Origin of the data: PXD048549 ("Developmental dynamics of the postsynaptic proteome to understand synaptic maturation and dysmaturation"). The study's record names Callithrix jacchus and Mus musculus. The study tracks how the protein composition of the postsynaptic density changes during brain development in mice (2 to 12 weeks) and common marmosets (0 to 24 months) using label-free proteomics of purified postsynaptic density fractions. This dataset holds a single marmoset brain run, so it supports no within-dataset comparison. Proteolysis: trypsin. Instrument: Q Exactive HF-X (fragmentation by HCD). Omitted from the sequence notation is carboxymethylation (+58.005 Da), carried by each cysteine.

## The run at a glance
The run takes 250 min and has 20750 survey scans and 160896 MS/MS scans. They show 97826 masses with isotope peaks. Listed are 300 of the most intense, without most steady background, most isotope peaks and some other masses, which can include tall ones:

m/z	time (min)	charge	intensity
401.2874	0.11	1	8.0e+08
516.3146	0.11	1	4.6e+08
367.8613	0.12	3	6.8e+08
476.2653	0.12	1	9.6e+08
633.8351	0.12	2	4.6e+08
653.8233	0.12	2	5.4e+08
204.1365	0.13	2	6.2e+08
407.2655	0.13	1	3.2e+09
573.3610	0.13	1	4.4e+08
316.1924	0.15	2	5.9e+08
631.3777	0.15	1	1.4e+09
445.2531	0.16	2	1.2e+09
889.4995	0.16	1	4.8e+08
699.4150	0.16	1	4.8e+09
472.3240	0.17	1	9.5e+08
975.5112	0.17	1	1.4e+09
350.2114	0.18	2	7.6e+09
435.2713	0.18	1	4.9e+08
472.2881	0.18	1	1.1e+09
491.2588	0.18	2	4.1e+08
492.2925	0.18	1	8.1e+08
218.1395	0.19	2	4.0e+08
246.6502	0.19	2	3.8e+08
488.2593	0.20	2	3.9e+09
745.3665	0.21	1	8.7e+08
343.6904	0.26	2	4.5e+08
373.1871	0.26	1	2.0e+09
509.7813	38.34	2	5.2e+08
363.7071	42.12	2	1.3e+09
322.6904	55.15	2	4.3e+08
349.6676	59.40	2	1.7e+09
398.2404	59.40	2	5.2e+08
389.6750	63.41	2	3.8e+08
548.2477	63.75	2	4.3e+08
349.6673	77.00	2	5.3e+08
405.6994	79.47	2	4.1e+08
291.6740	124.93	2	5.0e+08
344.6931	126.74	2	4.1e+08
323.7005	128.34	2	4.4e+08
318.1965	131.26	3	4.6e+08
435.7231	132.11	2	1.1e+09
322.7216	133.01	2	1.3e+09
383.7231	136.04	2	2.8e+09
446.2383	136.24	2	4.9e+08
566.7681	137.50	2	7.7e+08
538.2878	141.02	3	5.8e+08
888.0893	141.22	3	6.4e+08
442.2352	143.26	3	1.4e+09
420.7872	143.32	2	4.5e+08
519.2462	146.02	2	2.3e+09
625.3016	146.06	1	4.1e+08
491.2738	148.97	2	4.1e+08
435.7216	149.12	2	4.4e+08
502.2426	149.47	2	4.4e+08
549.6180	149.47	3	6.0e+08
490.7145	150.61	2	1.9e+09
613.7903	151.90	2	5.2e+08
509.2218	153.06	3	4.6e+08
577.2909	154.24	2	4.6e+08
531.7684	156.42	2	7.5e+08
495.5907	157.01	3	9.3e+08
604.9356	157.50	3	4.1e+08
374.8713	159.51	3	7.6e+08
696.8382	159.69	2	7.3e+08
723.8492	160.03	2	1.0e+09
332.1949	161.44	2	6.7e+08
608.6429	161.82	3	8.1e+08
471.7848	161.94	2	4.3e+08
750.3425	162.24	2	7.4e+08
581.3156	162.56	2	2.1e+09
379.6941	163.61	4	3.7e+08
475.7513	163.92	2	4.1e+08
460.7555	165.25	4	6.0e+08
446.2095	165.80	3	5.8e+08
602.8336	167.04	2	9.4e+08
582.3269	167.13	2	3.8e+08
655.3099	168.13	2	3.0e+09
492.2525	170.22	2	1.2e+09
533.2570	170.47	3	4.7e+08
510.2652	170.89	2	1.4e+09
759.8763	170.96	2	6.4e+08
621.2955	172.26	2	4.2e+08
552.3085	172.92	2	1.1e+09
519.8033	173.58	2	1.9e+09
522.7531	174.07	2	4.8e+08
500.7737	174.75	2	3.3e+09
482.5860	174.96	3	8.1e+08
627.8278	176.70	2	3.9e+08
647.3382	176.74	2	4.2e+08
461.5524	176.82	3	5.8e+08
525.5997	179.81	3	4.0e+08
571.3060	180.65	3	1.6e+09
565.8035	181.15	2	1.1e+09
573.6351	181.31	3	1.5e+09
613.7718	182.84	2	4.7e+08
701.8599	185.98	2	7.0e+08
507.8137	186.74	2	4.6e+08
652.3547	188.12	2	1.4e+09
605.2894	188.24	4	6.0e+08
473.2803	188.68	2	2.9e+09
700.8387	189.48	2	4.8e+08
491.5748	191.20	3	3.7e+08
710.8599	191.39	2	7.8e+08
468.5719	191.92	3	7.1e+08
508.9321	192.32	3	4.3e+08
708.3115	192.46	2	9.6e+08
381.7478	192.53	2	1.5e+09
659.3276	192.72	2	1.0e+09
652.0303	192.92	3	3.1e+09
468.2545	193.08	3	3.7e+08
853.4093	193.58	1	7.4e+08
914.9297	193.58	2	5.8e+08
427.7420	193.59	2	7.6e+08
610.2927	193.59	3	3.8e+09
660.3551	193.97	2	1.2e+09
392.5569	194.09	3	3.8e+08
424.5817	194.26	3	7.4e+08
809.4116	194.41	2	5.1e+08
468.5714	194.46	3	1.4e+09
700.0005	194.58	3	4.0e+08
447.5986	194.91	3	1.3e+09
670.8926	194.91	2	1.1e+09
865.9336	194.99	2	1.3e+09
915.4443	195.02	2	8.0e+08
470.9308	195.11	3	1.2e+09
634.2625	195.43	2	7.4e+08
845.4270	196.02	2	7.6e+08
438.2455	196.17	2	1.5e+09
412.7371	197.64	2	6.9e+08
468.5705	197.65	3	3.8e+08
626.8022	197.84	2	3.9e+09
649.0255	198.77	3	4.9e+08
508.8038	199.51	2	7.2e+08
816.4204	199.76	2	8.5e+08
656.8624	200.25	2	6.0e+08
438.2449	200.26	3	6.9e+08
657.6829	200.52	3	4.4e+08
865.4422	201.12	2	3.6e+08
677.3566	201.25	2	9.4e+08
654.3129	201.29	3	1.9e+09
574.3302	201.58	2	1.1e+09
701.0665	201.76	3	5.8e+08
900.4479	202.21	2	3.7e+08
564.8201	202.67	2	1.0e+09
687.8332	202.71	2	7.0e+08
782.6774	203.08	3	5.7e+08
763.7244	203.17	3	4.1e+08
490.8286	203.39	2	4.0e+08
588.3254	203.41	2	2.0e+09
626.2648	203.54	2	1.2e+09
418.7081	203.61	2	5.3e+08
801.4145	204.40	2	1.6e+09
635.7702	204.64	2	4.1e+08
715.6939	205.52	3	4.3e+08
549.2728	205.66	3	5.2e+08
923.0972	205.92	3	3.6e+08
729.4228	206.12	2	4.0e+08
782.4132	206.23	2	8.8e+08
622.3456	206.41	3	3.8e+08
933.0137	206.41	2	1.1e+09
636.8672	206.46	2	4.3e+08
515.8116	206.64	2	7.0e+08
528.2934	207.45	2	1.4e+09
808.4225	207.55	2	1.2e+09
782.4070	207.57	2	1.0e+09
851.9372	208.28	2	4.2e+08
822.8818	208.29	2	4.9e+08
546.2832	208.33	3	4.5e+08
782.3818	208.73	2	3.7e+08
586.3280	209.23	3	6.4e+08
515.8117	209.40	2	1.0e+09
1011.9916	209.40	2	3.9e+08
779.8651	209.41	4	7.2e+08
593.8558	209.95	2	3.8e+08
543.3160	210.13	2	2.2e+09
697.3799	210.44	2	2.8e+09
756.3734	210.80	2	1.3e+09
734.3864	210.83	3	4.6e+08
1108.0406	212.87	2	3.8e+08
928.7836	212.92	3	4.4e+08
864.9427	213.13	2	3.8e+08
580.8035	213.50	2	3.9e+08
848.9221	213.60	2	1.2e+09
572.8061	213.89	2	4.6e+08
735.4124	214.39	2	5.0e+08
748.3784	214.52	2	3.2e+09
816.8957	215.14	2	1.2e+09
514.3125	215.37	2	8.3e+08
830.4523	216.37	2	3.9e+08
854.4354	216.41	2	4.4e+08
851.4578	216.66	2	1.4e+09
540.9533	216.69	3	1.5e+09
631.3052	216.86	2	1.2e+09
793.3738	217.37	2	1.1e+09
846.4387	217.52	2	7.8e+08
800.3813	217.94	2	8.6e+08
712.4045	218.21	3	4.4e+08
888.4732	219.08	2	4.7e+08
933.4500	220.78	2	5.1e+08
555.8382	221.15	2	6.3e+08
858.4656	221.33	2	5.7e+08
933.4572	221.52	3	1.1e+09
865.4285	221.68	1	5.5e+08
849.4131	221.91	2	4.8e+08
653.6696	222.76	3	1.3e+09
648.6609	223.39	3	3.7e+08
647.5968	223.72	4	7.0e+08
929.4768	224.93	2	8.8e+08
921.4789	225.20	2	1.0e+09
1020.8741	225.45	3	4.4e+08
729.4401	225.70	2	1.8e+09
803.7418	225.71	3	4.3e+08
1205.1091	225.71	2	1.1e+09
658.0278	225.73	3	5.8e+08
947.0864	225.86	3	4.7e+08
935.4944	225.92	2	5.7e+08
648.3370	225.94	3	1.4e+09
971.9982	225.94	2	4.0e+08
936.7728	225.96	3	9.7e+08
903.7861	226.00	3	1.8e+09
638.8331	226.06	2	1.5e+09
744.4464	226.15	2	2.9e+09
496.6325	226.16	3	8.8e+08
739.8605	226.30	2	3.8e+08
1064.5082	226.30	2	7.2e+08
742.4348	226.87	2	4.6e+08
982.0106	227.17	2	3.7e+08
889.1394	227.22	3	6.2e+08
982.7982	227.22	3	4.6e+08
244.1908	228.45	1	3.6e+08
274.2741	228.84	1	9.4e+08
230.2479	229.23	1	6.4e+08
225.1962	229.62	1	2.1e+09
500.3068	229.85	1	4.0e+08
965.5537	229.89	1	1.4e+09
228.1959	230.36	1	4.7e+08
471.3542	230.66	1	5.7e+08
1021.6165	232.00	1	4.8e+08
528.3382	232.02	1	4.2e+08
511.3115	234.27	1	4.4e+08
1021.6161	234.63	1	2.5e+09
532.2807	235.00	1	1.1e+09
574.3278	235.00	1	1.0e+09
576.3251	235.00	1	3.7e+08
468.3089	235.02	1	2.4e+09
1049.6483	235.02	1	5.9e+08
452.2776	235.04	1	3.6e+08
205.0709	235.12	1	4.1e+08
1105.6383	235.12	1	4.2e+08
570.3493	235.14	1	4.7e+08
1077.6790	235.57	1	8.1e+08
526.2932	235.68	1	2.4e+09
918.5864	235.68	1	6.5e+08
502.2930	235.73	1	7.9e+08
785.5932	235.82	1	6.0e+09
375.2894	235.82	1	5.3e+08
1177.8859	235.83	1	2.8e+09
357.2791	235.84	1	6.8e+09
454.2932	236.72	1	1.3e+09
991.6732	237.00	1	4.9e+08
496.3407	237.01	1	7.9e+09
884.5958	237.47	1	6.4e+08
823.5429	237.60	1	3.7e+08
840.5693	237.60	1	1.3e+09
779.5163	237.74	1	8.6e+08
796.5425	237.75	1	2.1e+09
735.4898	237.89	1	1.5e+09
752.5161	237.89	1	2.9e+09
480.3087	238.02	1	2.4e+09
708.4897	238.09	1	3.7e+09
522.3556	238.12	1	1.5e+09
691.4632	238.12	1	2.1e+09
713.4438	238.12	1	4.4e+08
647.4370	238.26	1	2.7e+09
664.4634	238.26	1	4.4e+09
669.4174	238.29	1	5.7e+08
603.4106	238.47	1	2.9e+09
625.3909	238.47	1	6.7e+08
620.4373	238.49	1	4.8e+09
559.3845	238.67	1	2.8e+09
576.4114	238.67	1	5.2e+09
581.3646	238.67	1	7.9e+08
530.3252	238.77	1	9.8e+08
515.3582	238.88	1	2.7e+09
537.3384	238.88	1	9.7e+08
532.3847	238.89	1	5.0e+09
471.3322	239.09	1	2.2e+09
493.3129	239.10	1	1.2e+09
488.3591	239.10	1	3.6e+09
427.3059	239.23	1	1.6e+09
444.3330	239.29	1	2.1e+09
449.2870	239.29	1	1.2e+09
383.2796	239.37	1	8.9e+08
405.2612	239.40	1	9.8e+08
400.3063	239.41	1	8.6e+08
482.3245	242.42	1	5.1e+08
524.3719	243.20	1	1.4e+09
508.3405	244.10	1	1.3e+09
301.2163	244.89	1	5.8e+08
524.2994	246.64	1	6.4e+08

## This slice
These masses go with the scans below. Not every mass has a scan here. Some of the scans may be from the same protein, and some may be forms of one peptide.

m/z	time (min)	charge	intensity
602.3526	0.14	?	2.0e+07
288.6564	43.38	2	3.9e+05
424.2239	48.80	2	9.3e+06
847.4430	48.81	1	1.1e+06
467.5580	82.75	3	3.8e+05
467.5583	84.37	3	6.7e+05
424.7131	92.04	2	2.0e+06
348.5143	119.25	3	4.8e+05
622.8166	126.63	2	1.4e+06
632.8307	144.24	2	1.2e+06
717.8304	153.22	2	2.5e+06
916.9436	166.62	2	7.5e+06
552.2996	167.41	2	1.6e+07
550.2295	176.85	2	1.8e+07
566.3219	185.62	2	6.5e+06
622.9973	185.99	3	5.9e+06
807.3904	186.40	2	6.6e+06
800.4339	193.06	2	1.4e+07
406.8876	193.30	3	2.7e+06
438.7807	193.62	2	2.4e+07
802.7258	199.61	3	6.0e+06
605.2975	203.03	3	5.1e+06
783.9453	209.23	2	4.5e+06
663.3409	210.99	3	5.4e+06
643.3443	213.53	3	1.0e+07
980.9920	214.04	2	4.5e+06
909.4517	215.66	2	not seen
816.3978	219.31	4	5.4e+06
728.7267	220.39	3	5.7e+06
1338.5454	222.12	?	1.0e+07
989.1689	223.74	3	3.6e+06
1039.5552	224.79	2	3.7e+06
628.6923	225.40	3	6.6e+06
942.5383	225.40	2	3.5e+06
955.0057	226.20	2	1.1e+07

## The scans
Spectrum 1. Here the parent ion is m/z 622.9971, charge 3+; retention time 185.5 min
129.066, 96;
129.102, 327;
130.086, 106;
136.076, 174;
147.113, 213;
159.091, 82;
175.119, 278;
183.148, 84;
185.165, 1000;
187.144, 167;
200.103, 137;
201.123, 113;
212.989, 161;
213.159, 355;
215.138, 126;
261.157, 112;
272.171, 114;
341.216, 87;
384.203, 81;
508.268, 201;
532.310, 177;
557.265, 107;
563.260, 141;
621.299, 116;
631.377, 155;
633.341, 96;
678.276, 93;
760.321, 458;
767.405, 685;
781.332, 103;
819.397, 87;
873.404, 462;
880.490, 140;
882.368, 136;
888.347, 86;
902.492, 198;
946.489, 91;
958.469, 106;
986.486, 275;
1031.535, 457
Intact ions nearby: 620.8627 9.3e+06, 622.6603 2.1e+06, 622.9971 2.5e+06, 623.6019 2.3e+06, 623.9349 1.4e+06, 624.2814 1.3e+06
Candidate peptides:
1. RDDSTGQLLLPLSDAHK selected as M+1: probable
From: Plectin (PLEC, F7H3U5)
Fragment matches:
y1: 147.113
y5: 557.265
y7: 767.405
y7^2: 384.203
y8: 880.490
b7: 760.321
b8: 873.404
b9: 986.486
y1-18: 129.102
y1-17: 130.086
PLSDAH internal: 621.299

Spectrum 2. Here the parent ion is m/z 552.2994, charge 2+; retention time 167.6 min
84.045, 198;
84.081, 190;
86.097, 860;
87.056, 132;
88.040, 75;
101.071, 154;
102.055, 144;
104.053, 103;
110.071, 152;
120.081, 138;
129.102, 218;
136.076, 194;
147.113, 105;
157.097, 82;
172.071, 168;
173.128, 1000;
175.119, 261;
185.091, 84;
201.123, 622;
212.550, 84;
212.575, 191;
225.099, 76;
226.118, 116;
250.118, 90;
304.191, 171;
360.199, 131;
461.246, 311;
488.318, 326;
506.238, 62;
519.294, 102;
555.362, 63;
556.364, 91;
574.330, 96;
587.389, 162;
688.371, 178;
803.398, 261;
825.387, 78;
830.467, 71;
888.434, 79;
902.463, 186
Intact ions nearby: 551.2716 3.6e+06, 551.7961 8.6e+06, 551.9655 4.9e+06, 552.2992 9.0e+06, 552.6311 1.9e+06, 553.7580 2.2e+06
Candidate peptides:
1. SLVDNITGQR selected as M+1: confident
From: Plectin (PLEC, F7H3U5)
Fragment matches:
y1: 175.119
y3: 360.199
y4: 461.246
y5: 574.330
y6: 688.371
y7: 803.398
y8: 902.463
b2: 201.123
a2: 173.128
Imm-Q-17: 84.045
Imm-L/I: 86.097
Imm-N: 87.056
Imm-D: 88.040
Imm-Q: 101.071

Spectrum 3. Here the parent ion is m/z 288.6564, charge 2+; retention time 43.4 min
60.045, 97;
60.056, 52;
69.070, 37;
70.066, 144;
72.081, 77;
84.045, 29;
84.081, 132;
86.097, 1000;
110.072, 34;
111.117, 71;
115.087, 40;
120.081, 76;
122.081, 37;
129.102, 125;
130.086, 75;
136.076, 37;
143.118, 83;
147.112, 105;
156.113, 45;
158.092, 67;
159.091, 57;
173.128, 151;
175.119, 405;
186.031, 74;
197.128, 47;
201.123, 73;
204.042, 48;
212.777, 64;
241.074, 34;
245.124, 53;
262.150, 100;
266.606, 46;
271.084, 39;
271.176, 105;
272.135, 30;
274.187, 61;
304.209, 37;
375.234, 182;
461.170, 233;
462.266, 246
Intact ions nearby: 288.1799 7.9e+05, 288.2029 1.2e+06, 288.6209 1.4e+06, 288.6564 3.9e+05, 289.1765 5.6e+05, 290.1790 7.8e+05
Candidate peptides: unidentified

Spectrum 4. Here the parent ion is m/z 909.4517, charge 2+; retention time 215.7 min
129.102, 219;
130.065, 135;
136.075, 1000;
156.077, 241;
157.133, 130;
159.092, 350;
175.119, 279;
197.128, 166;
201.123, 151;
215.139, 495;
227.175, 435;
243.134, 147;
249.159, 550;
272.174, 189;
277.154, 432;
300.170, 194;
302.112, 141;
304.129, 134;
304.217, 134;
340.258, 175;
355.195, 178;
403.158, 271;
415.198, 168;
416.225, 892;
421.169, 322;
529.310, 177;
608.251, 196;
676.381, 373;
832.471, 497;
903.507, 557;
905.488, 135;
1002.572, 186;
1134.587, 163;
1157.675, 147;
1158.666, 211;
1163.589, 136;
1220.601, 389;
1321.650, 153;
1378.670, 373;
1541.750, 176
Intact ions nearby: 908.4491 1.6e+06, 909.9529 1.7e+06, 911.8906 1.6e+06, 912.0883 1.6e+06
Candidate peptides:
1. YLYGTGCVAGVFLPGSR: confident
From: Plectin (PLEC, F7H3U5)
Fragment matches:
y1: 175.119
y4: 416.225
y5: 529.310
y6: 676.381
y8: 832.471
y9: 903.507
y10: 1002.572
y11: 1163.589
y12: 1220.601
y13: 1321.650
y14: 1378.670
y15: 1541.750
b2: 277.154
a2: 249.159
LPGS internal: 355.195
Imm-Y: 136.075

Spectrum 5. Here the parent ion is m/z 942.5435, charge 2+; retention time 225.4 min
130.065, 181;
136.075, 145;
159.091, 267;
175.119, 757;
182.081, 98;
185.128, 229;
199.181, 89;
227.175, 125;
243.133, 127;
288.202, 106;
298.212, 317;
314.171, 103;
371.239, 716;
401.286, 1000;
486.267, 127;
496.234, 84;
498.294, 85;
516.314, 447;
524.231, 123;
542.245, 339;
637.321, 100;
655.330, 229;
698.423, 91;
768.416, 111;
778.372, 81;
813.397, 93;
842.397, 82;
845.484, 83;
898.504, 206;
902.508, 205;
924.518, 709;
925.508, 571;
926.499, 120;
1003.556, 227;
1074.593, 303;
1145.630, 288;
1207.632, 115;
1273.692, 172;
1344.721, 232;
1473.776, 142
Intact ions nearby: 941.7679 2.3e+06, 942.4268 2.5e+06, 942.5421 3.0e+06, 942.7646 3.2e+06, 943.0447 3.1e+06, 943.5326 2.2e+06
Candidate peptides:
1. ALLLEAQAATGFLVDPVR: probable
From: Plectin (PLEC, F7H3U5)
Fragment matches:
y1: 175.119
y3: 371.239
y4: 486.267
y6: 698.423
y7: 845.484
y8: 902.508
y9: 1003.556
y10: 1074.593
y11: 1145.630
y12: 1273.692
y13: 1344.721
y14: 1473.776
b2: 185.128
b3: 298.212
y17-17^2: 898.504
LL-28 internal: 199.181
LL internal: 227.175
LE internal: 243.133
LEA internal: 314.171

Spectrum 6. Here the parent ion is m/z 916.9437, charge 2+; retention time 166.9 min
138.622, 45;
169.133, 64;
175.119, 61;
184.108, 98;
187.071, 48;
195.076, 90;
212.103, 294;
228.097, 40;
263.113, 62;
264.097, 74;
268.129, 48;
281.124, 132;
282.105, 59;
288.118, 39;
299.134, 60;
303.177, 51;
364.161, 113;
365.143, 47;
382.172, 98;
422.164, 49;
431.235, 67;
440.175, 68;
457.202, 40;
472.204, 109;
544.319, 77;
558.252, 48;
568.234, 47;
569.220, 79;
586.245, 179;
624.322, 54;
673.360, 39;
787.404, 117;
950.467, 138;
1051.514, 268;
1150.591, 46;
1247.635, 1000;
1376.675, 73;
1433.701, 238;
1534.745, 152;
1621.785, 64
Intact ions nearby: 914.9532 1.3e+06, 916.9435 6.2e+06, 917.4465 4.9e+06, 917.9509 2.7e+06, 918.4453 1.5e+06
Candidate peptides:
1. NPSTGEPVTYNELQQR: confident
From: Plectin (PLEC, F7H3U5)
Fragment matches:
y1: 175.119
y2: 303.177
y3: 431.235
y4: 544.319
y5: 673.360
y6: 787.404
y7: 950.467
y8: 1051.514
y9: 1150.591
y10: 1247.635
y10^2: 624.322
y11: 1376.675
y12: 1433.701
y13: 1534.745
y14: 1621.785
b2: 212.103
b3: 299.134
b5: 457.202
b6: 586.245
b2-17: 195.076
b3-18: 281.124
b3-17: 282.105
b4-18: 382.172
b5-17: 440.175
b6-18: 568.234
b6-17: 569.220
a2: 184.108
a6: 558.252
GE internal: 187.071
TGE internal: 288.118
PSTGE internal: 472.204

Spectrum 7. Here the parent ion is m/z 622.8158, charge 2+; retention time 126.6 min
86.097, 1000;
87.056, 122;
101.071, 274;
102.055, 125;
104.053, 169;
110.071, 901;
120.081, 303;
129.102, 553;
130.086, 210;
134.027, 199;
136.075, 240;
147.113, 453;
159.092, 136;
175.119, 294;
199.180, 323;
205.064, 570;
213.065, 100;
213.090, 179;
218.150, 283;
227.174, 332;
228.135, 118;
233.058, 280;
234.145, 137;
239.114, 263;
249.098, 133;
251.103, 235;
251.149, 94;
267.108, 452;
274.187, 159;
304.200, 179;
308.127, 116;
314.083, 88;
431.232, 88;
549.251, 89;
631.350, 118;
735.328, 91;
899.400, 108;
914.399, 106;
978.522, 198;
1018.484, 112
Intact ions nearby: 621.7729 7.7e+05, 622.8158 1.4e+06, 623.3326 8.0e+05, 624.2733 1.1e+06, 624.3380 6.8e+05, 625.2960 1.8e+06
Candidate peptides:
1. HETLTSMNLAK: likely
From: Protein FAM162A (FAM162A, F6VDN6), if the peptide is right
Fragment matches:
y1: 147.113
y2: 218.150
y9: 978.522
b2: 267.108
b8: 914.399
y1-18: 129.102
y1-17: 130.086
b2-18: 249.098
a2: 239.114
NL internal: 228.135
Imm-L/I: 86.097
Imm-N: 87.056
Imm-E: 102.055
Imm-M: 104.053
Imm-H: 110.071

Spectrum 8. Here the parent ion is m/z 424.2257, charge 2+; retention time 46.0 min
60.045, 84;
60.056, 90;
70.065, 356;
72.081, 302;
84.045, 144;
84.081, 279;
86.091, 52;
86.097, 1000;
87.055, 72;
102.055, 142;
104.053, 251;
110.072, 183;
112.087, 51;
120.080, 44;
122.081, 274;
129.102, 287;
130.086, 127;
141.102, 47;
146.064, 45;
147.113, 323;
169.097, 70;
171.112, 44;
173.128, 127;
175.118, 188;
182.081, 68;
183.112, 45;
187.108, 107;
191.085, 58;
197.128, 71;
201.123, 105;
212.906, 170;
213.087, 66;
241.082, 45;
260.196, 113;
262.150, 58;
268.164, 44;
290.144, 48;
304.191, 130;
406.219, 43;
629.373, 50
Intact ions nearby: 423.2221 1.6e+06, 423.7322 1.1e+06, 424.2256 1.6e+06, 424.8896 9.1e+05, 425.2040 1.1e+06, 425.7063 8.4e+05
Candidate peptides:
1. MSAAQALR: probable
From: Plectin (PLEC, F7H3U5)
Fragment matches:
y1: 175.118
y6: 629.373
a2: 191.085
Imm-S: 60.045
Imm-Q-17: 84.045
Imm-L/I: 86.097
Imm-M: 104.053
Imm-R-17: 112.087

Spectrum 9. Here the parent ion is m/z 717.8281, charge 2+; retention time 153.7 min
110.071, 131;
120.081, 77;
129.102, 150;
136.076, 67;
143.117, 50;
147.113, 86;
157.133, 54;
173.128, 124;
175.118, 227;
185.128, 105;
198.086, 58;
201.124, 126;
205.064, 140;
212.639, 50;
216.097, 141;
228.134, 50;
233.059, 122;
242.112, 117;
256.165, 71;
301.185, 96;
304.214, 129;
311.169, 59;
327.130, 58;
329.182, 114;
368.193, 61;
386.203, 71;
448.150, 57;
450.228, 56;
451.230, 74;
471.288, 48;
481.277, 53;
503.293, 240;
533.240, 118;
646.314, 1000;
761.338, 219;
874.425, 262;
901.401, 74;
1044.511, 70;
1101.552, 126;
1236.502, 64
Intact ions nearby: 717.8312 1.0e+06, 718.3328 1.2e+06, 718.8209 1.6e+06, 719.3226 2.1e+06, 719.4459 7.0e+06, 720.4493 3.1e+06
Candidate peptides:
1. ACTGGIIDPSTGER: confident
From: Plectin (PLEC, F7H3U5)
Fragment matches:
y1: 175.118
y6: 646.314
y7: 761.338
y8: 874.425
y11: 1101.552
b2: 233.059
b5: 448.150
a2: 205.064
TGG-18 internal: 198.086
TGG internal: 216.097
GGI internal: 228.134
TGGI internal: 329.182

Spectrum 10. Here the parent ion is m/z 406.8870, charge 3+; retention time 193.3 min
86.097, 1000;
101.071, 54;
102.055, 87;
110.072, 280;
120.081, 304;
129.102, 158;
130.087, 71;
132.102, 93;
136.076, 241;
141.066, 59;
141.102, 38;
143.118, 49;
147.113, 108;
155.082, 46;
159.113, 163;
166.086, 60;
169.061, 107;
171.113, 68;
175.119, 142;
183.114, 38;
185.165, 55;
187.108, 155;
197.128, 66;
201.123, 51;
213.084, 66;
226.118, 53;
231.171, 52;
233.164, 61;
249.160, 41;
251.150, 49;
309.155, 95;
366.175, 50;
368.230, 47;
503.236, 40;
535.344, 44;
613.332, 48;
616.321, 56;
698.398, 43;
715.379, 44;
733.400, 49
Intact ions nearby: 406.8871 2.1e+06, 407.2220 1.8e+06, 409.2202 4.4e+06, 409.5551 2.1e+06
Candidate peptides:
1. M[Oxidation]LQNLVSEIR: possible
2. TLKDASDNARK: unlikely
Another sequence also explains some of the peaks.
From: Olfactory receptor (Or10al2, Q7TRJ6, Mus musculus), if the peptide is right
Fragment matches under the best match:
y1: 175.119
b4: 503.236
b5: 616.321
b6: 715.379
b2-64: 197.128
Imm-L/I: 86.097
Imm-Q: 101.071
Imm-E: 102.055

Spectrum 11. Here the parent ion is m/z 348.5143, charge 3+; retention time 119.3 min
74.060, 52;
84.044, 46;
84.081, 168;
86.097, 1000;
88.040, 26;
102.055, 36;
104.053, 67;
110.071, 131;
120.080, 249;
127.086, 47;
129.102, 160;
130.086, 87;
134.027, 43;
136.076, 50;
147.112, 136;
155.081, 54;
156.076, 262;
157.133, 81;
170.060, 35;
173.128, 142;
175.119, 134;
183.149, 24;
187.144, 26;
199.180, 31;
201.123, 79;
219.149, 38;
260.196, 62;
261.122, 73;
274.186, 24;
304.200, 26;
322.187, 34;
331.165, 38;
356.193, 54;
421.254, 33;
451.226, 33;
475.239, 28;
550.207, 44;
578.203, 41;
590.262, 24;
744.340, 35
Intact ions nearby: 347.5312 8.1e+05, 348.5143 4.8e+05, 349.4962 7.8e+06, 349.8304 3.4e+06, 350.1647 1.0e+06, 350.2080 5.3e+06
Candidate peptides: unidentified

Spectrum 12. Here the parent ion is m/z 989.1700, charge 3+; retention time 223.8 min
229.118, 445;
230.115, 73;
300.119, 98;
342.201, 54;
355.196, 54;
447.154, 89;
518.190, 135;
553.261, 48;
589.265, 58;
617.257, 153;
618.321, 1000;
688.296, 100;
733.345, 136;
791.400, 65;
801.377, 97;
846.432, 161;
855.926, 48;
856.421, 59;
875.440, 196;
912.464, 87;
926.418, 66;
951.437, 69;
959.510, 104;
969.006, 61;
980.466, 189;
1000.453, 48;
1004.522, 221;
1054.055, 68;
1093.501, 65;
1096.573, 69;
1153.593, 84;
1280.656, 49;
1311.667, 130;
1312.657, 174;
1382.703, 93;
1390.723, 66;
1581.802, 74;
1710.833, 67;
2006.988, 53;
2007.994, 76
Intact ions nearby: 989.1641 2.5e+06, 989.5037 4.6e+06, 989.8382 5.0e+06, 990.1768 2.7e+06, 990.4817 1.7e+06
Candidate peptides:
1. DLLPSDM[Oxidation]AVALLEAQAGTGHIIDPSTSAR: confident
From: Plectin (PLEC, F7H3U5)
Fragment matches:
y6: 618.321
y7: 733.345
y8: 846.432
y9: 959.510
y10: 1096.573
y11: 1153.593
y13: 1311.667
y14: 1382.703
y16: 1581.802
y16^2: 791.400
y17: 1710.833
y17^2: 855.926
y18^2: 912.464
y19^2: 969.006
y20^2: 1004.522
y21^2: 1054.055
y26^2: 1312.657
y26^3: 875.440
b2: 229.118
b3: 342.201
b20: 2006.988
y26-64^2: 1280.656
AGT internal: 230.115
PSD internal: 300.119
PSDM[Oxidation] internal: 447.154
PSDM[Oxidation]A internal: 518.190
PSDM[Oxidation]AV internal: 617.257
y17^2 isotope: 856.421
b20 isotope: 2007.994

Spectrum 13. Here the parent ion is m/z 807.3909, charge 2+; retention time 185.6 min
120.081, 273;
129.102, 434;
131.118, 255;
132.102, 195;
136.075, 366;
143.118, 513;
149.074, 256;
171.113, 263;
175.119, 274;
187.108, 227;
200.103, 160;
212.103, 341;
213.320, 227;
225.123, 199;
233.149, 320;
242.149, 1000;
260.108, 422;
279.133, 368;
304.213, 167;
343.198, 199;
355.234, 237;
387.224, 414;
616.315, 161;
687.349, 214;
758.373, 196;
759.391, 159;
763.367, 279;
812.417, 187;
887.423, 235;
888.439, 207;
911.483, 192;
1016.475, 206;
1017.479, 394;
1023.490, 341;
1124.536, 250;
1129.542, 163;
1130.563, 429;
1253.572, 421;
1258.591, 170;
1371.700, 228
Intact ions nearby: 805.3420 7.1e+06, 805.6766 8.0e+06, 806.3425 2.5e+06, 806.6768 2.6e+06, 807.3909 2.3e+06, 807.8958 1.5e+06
Candidate peptides:
1. AVTGYRDPYTEQTI: confident
From: Plectin (PLEC, F7H3U5)
Fragment matches:
y1: 132.102
y2: 233.149
b2: 171.113
b7: 763.367
b9: 1023.490
b10: 1124.536
b11: 1253.572
y3-18: 343.198
a2: 143.118
Imm-Y: 136.075

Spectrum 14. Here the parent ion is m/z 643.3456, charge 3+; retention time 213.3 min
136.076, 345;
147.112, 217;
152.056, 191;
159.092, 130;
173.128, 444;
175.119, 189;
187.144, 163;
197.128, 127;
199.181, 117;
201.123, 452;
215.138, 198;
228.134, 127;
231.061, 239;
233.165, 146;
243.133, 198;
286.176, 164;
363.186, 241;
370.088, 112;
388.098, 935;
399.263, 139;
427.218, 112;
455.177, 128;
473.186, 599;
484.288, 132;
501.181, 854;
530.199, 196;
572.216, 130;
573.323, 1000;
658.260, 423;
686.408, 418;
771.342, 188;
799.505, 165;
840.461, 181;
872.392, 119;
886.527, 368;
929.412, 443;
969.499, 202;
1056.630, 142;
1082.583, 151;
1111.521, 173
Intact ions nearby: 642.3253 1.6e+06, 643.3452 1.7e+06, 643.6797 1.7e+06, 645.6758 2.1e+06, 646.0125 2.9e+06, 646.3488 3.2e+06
Candidate peptides:
1. CRPDQLTGLSLLPLSEK: confident
From: Plectin (PLEC, F7H3U5)
Fragment matches:
y1: 147.112
y3: 363.186
y5: 573.323
y6: 686.408
y8: 886.527
y10: 1056.630
b4: 530.199
b5: 658.260
b6: 771.342
b7: 872.392
b8: 929.412
b10-18: 1111.521
PLSE internal: 427.218

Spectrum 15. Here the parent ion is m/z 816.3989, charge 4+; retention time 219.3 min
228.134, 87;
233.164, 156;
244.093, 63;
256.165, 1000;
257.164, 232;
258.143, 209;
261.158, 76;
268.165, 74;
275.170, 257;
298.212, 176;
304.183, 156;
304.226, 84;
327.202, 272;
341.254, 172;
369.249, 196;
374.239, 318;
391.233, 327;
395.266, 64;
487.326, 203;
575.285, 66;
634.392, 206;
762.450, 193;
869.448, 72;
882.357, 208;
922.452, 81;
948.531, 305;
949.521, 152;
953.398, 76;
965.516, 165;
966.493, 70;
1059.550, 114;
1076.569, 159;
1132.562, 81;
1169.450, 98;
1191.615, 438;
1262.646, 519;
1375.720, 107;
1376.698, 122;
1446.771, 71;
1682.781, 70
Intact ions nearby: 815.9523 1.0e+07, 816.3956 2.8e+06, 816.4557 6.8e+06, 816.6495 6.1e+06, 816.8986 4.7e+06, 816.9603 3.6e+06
Candidate peptides: none found

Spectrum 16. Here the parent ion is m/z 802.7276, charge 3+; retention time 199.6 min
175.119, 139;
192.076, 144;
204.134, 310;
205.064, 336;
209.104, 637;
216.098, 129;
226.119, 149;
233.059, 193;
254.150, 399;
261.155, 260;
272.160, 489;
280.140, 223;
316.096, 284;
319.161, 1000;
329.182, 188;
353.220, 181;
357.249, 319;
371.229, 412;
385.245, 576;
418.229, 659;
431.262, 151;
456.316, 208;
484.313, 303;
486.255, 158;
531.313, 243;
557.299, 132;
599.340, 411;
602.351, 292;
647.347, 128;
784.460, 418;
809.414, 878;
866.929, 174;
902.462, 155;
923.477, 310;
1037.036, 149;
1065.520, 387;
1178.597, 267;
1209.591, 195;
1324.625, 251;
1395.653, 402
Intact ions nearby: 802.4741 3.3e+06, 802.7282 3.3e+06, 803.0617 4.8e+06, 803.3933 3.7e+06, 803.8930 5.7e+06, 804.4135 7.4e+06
Candidate peptides:
1. ACTGGIIDPSTGERFPVTDAVNK: probable
From: Plectin (PLEC, F7H3U5)
Fragment matches:
y2: 261.155
y4: 431.262
y15^2: 809.414
y16^2: 866.929
y17^2: 923.477
y20^2: 1037.036
b2: 233.059
b3-18: 316.096
a2: 205.064
TGG internal: 216.098
TGGI internal: 329.182

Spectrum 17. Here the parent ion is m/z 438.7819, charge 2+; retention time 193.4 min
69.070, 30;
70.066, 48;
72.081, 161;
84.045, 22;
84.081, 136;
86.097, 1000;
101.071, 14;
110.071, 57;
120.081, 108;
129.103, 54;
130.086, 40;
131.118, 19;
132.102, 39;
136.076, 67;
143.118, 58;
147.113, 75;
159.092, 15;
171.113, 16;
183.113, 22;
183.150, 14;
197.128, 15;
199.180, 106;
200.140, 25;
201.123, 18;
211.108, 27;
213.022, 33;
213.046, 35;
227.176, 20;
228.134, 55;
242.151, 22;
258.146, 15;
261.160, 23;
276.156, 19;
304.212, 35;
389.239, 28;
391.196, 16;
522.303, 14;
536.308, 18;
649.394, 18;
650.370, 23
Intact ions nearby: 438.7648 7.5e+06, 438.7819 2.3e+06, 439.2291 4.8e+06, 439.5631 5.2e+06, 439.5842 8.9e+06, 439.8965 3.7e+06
Candidate peptides:
1. VLKFIEK: unlikely
2. IVKFLEK: unlikely
Another sequence also explains some of the peaks.
Fragment matches under the best match:
y1: 147.113
y2: 276.156
y3: 389.239
y4: 536.308
y1-18: 129.103
y1-17: 130.086
y2-18: 258.146
FI internal: 261.160
Imm-V: 72.081
Imm-E-18: 84.045
Imm-K-17: 84.081
Imm-L/I: 86.097
Imm-F: 120.081

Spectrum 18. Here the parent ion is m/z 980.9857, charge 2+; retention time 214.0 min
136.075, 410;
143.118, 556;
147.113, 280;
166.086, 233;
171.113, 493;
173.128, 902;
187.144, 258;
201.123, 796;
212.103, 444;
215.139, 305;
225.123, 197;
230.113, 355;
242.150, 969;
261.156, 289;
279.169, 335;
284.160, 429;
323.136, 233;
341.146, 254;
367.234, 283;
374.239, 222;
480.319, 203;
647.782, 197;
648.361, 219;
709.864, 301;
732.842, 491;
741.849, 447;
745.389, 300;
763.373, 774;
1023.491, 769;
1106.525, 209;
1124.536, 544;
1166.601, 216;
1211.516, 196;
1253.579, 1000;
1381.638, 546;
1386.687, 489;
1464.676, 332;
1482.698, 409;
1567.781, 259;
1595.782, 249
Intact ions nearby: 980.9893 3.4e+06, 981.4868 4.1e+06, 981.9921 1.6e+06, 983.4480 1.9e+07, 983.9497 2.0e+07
Relative to scan 13, this peptide measures about 347.19 Da heavier. Shared peaks include that scan's b2, b7, b9, b10 and b11.
Candidate peptides:
1. AVTGYRDPYTEQTISLF: confident
From: Plectin (PLEC, F7H3U5)
Fragment matches:
y1: 166.086
y2: 279.169
b2: 171.113
b7: 763.373
b9: 1023.491
b10: 1124.536
b11: 1253.579
b12: 1381.638
b13: 1482.698
b13^2: 741.849
b14: 1595.782
b10-18: 1106.525
b13-18: 1464.676
b13-18^2: 732.842
a2: 143.118
a14: 1567.781
VT-28 internal: 173.128
TI-28 internal: 187.144
VT internal: 201.123
QT-18 internal: 212.103
TI internal: 215.139
QT internal: 230.113
Imm-Y: 136.075

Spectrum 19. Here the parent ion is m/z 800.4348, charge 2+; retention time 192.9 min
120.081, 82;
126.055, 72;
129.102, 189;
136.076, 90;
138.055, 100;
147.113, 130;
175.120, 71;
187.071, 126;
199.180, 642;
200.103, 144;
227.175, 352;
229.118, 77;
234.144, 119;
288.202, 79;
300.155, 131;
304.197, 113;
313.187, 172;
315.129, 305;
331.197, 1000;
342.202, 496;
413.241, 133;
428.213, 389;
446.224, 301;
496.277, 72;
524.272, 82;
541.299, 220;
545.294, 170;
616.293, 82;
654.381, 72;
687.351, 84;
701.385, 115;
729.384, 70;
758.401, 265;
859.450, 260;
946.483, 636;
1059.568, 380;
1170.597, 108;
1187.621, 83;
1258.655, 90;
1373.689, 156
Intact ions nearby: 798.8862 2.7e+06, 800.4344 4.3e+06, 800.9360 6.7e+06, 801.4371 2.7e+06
Candidate peptides:
1. LLDAQLSTGGVVDPSK: confident
From: Plectin (PLEC, F7H3U5)
Fragment matches:
y1: 147.113
y2: 234.144
y3: 331.197
y4: 446.224
y5: 545.294
y7: 701.385
y8: 758.401
y9: 859.450
y10: 946.483
y11: 1059.568
y12: 1187.621
y13: 1258.655
y14: 1373.689
y14^2: 687.351
b2: 227.175
b3: 342.202
b4: 413.241
b5: 541.299
b6: 654.381
y1-18: 129.102
y3-18: 313.187
y4-18: 428.213
y12-17: 1170.597
b5-17: 524.272
a2: 199.180
DA internal: 187.071
AQ internal: 200.103
LD internal: 229.118
LDA internal: 300.155
DAQ internal: 315.129

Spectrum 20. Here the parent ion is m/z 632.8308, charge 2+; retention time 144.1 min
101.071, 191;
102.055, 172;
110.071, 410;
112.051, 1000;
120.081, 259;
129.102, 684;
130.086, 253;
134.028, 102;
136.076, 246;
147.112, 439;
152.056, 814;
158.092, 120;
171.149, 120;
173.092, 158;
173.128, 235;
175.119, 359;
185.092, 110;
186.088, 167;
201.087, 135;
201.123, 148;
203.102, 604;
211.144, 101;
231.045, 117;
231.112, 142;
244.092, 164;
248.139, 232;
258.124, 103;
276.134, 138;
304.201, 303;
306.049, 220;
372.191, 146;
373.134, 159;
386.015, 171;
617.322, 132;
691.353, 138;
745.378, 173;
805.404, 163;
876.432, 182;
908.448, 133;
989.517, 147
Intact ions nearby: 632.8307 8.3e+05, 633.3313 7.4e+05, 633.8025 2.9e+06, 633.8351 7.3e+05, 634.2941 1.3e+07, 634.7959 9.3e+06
Candidate peptides:
1. QFLANTTDQVK: confident
From: Glutamate receptor-interacting protein 1 (Grip1, Q925T6, Mus musculus)
Fragment matches:
y1: 147.112
y6: 691.353
y7: 805.404
y8: 876.432
y9: 989.517
b2: 276.134
y1-18: 129.102
y1-17: 130.086
b2-18: 258.124
b3-17: 372.191
a1: 101.071
a2: 248.139
Imm-F: 120.081

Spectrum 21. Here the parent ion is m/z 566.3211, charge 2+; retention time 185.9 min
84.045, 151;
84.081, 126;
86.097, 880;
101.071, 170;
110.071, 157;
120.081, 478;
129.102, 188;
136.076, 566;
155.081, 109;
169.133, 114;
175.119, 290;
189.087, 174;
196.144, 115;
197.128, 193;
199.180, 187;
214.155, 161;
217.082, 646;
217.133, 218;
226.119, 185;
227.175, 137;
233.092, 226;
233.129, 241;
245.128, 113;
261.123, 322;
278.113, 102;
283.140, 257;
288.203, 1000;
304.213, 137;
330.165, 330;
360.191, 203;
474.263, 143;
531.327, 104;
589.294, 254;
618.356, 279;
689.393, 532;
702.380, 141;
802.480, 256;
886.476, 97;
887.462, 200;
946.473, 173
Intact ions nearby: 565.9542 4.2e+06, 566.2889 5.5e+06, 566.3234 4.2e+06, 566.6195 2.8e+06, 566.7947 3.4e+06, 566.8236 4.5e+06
Candidate peptides:
1. SELLASGVLSR: confident
From: Plectin (PLEC, F7H3U5)
Fragment matches:
y1: 175.119
y5: 531.327
y6: 618.356
y7: 689.393
y8: 802.480
b2: 217.082
b3: 330.165
a2: 189.087
Imm-E-18: 84.045
Imm-L/I: 86.097

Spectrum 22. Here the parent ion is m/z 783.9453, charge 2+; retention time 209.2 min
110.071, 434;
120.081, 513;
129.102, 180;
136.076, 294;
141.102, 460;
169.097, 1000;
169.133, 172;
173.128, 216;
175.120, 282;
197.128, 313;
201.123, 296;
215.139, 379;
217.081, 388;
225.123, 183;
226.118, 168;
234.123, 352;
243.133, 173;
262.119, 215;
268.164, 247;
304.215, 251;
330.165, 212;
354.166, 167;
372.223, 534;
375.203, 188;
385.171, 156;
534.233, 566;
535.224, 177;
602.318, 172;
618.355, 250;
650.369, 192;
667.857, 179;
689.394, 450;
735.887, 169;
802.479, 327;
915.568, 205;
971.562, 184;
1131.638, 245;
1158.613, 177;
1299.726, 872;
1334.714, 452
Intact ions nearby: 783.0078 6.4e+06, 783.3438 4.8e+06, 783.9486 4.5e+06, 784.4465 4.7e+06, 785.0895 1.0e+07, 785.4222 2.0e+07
Relative to scan 21, the neutral mass is about 435.25 Da heavier. Shared peaks include scan 21's y1, y6, y7 and y8.
Candidate peptides:
1. APVPASELLASGVLSR: confident
From: Plectin (PLEC, F7H3U5)
Fragment matches:
y1: 175.120
y6: 618.355
y7: 689.394
y8: 802.479
y9: 915.568
y11: 1131.638
y13: 1299.726
y13^2: 650.369
b2: 169.097
b3: 268.164
a2: 141.102
SEL internal: 330.165
PASE internal: 385.171

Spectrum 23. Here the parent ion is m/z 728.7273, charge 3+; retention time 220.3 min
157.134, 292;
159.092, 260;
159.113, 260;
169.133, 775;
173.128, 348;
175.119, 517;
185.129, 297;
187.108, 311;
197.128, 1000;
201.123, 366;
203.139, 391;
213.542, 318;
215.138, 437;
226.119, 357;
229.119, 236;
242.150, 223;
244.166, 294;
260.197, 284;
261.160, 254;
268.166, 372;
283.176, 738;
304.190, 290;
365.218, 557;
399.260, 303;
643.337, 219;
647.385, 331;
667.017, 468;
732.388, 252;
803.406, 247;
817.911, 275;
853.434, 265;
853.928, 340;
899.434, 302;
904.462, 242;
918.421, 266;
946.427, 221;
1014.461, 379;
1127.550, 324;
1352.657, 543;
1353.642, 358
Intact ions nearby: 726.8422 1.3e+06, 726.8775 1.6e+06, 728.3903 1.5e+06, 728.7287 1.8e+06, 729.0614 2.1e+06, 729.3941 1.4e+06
Candidate peptides:
1. LAPPVAPGKPQLDLFSCMLK selected as M+1: probable
From: BMP/retinoic acid-inducible neural-specific protein 1 (BRINP1, F6YUW3)
Fragment matches:
y2: 260.197
y7: 899.434
y8: 1014.461
y9: 1127.550
y11: 1352.657
y14^2: 817.911
y15^2: 853.434
y18^3: 667.017
b2: 185.129
a2: 157.134
APG internal: 226.119
PVA internal: 268.166
PGK internal: 283.176
APPV internal: 365.218

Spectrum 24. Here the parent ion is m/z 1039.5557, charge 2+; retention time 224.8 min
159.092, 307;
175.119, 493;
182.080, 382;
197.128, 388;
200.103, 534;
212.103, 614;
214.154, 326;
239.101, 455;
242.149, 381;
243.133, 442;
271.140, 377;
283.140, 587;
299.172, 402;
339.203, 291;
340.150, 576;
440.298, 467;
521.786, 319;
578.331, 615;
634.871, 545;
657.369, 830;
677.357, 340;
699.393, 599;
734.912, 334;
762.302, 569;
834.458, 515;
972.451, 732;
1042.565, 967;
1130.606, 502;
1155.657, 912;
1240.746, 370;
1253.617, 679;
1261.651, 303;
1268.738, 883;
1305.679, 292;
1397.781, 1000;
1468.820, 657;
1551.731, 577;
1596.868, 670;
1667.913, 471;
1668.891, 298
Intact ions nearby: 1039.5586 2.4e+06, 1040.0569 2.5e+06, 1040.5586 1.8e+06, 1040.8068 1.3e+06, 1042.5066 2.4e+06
Candidate peptides:
1. GIIRPGTAFELLEAQAATGY: confident
From: Plectin (PLEC, F7H3U5)
Fragment matches:
y1: 182.080
y2: 239.101
y3: 340.150
b4: 440.298
b10: 1042.565
b10^2: 521.786
b11: 1155.657
b11^2: 578.331
b12: 1268.738
b12^2: 634.871
b13: 1397.781
b13^2: 699.393
b14: 1468.820
b14^2: 734.912
b15: 1596.868
b16: 1667.913
b16^2: 834.458
a12: 1240.746
AQ internal: 200.103
EL internal: 243.133
AQA internal: 271.140

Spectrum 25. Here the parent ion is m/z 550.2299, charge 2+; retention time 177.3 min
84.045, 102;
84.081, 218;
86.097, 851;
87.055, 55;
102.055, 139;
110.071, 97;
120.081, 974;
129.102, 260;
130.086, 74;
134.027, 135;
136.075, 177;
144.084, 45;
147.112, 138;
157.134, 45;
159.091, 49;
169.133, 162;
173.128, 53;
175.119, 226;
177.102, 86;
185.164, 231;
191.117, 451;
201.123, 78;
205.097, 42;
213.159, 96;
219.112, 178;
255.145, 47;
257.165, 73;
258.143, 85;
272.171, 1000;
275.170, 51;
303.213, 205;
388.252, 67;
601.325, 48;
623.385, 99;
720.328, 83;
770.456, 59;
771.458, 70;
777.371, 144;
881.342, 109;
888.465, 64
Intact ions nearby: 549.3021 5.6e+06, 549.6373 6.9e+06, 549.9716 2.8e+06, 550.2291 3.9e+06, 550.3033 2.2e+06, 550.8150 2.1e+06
Candidate peptides:
1. AFCGFEDPR: confident
From: Plectin (PLEC, F7H3U5)
Fragment matches:
y1: 175.119
y2: 272.171
y6: 720.328
y7: 881.342
b2: 219.112
y2-17: 255.145
a2: 191.117
GF-28 internal: 177.102
GF internal: 205.097
Imm-E-18: 84.045
Imm-E: 102.055
Imm-F: 120.081

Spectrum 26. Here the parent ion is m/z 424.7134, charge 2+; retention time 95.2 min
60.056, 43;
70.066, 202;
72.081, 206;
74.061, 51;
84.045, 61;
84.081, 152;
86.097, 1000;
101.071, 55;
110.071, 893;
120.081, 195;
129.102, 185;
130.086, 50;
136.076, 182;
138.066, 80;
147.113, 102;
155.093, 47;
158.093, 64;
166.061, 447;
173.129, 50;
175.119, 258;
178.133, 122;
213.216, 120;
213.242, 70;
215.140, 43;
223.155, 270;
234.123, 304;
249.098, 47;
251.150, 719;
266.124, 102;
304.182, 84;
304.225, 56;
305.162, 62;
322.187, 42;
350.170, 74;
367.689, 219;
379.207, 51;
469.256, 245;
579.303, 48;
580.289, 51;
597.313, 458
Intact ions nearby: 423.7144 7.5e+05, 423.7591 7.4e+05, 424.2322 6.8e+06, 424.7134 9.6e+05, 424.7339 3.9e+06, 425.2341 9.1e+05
Candidate peptides: unidentified

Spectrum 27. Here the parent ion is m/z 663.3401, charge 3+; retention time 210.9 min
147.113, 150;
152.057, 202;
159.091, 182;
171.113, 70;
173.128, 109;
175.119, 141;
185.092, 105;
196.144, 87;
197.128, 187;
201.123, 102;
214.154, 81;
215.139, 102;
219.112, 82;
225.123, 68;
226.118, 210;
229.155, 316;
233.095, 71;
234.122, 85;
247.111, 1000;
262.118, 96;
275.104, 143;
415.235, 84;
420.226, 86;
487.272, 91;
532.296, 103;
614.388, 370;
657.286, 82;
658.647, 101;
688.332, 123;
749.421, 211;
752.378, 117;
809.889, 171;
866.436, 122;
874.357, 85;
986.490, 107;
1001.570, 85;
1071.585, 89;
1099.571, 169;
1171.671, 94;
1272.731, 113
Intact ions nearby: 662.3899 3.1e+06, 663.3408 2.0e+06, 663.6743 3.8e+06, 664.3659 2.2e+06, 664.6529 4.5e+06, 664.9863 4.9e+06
Candidate peptides:
1. CITDPQTGLCLLPLKEK: confident
From: Plectin (PLEC, F7H3U5)
Fragment matches:
y1: 147.113
y5: 614.388
y8: 1001.570
y10: 1171.671
y11: 1272.731
y13^2: 749.421
b2: 275.104
b8: 874.357
a2: 247.111

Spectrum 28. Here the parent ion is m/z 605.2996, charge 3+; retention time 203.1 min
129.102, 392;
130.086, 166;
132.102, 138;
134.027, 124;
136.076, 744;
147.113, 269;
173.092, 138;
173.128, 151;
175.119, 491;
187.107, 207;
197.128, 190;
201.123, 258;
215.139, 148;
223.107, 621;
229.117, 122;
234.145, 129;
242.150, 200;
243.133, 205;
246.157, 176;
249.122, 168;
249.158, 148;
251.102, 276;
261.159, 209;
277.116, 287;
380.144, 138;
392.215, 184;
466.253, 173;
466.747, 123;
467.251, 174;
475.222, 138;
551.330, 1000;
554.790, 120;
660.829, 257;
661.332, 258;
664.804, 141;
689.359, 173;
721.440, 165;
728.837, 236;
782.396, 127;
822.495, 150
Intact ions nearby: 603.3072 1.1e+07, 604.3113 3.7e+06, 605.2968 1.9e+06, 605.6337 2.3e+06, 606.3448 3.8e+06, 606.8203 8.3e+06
Candidate peptides: unidentified

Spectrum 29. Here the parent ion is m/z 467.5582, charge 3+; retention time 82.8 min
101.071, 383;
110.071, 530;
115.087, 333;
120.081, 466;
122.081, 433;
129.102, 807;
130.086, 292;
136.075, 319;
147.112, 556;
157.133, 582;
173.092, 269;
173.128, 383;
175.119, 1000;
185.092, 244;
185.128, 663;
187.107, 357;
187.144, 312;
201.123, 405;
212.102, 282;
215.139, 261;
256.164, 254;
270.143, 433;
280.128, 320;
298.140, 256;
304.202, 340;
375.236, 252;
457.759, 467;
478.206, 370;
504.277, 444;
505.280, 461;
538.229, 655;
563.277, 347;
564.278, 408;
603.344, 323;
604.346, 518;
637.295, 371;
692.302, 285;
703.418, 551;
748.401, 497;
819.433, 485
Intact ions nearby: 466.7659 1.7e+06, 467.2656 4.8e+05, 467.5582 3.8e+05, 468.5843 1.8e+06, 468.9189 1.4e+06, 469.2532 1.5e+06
Candidate peptides:
1. SHRVPMDVACAR selected as M+1: likely
From: Plectin (PLEC, F7H3U5), if the peptide is right
Fragment matches:
y1: 175.119
y4: 478.206
y6: 692.302
Imm-H: 110.071

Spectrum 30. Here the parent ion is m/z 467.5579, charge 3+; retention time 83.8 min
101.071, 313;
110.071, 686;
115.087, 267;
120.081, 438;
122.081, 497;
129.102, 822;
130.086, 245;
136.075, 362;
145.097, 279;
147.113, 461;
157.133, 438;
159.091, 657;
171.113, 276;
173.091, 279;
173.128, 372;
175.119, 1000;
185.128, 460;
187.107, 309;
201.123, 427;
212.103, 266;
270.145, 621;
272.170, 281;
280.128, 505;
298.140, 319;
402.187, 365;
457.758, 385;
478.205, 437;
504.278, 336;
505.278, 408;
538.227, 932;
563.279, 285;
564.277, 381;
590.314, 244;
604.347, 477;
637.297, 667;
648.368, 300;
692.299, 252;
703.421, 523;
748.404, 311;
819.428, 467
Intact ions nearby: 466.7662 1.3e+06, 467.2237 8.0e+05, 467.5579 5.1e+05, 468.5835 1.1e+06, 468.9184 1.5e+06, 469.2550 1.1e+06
Candidate peptides:
1. SHRVPMDVACAR selected as M+1: possible
From: Plectin (PLEC, F7H3U5), if the peptide is right
Fragment matches:
y1: 175.119
y4: 478.205
y6: 692.299
Imm-H: 110.071

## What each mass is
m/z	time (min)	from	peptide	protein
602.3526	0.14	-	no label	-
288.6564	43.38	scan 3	no label	-
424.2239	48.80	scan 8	MSAAQALR	PLEC
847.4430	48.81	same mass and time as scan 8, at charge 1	MSAAQALR	PLEC
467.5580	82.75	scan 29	SHRVPMDVACAR selected as M+1 (uncertain)	PLEC, if the peptide is right
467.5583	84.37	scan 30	SHRVPMDVACAR selected as M+1 (uncertain)	PLEC, if the peptide is right
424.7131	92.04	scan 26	no label	-
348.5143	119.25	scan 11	no label	-
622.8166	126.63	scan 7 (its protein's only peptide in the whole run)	HETLTSMNLAK (uncertain)	FAM162A, if the peptide is right (rests on one peptide)
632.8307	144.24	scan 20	QFLANTTDQVK	Grip1
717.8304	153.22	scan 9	ACTGGIIDPSTGER	PLEC
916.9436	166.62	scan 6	NPSTGEPVTYNELQQR	PLEC
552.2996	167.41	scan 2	SLVDNITGQR selected as M+1	PLEC
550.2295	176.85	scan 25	AFCGFEDPR	PLEC
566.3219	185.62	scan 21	SELLASGVLSR	PLEC
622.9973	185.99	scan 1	RDDSTGQLLLPLSDAHK selected as M+1	PLEC
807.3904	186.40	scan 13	AVTGYRDPYTEQTI	PLEC
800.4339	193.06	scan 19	LLDAQLSTGGVVDPSK	PLEC
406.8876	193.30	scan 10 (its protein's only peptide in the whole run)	M[Oxidation]LQNLVSEIR (uncertain)	Or10al2, if the peptide is right (rests on one peptide)
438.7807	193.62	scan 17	VLKFIEK (only a guess)	-
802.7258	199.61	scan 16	ACTGGIIDPSTGERFPVTDAVNK	PLEC
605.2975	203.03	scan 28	no label	-
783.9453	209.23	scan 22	APVPASELLASGVLSR	PLEC
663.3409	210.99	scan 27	CITDPQTGLCLLPLKEK	PLEC
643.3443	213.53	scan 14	CRPDQLTGLSLLPLSEK	PLEC
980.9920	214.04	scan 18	AVTGYRDPYTEQTISLF	PLEC
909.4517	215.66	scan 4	YLYGTGCVAGVFLPGSR	PLEC
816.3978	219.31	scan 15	no label	-
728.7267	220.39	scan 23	LAPPVAPGKPQLDLFSCMLK selected as M+1	BRINP1
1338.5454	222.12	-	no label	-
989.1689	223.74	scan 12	DLLPSDM[Oxidation]AVALLEAQAGTGHIIDPSTSAR	PLEC
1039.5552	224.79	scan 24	GIIRPGTAFELLEAQAATGY	PLEC
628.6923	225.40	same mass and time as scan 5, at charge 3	ALLLEAQAATGFLVDPVR	PLEC
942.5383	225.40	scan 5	ALLLEAQAATGFLVDPVR	PLEC
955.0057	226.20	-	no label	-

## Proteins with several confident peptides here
- Scans 1, 2, 4, 5, 6, 8, 9, 12, 13, 14, 16, 18, 19, 21, 22, 24, 25 and 27: 18 peptides of Plectin (PLEC, F7H3U5). These scans cover residues 3183-3211, 3269-3284, 3319-3351, 3446-3461, 3522-3539, 3821-3837, 3903-3919, 4002-4018, 4092-4111, 4244-4260, 4437-4446, 4452-4474, 4491-4499 and 4504-4511 of its 4683 residues. Scans 29 and 30 may belong here too.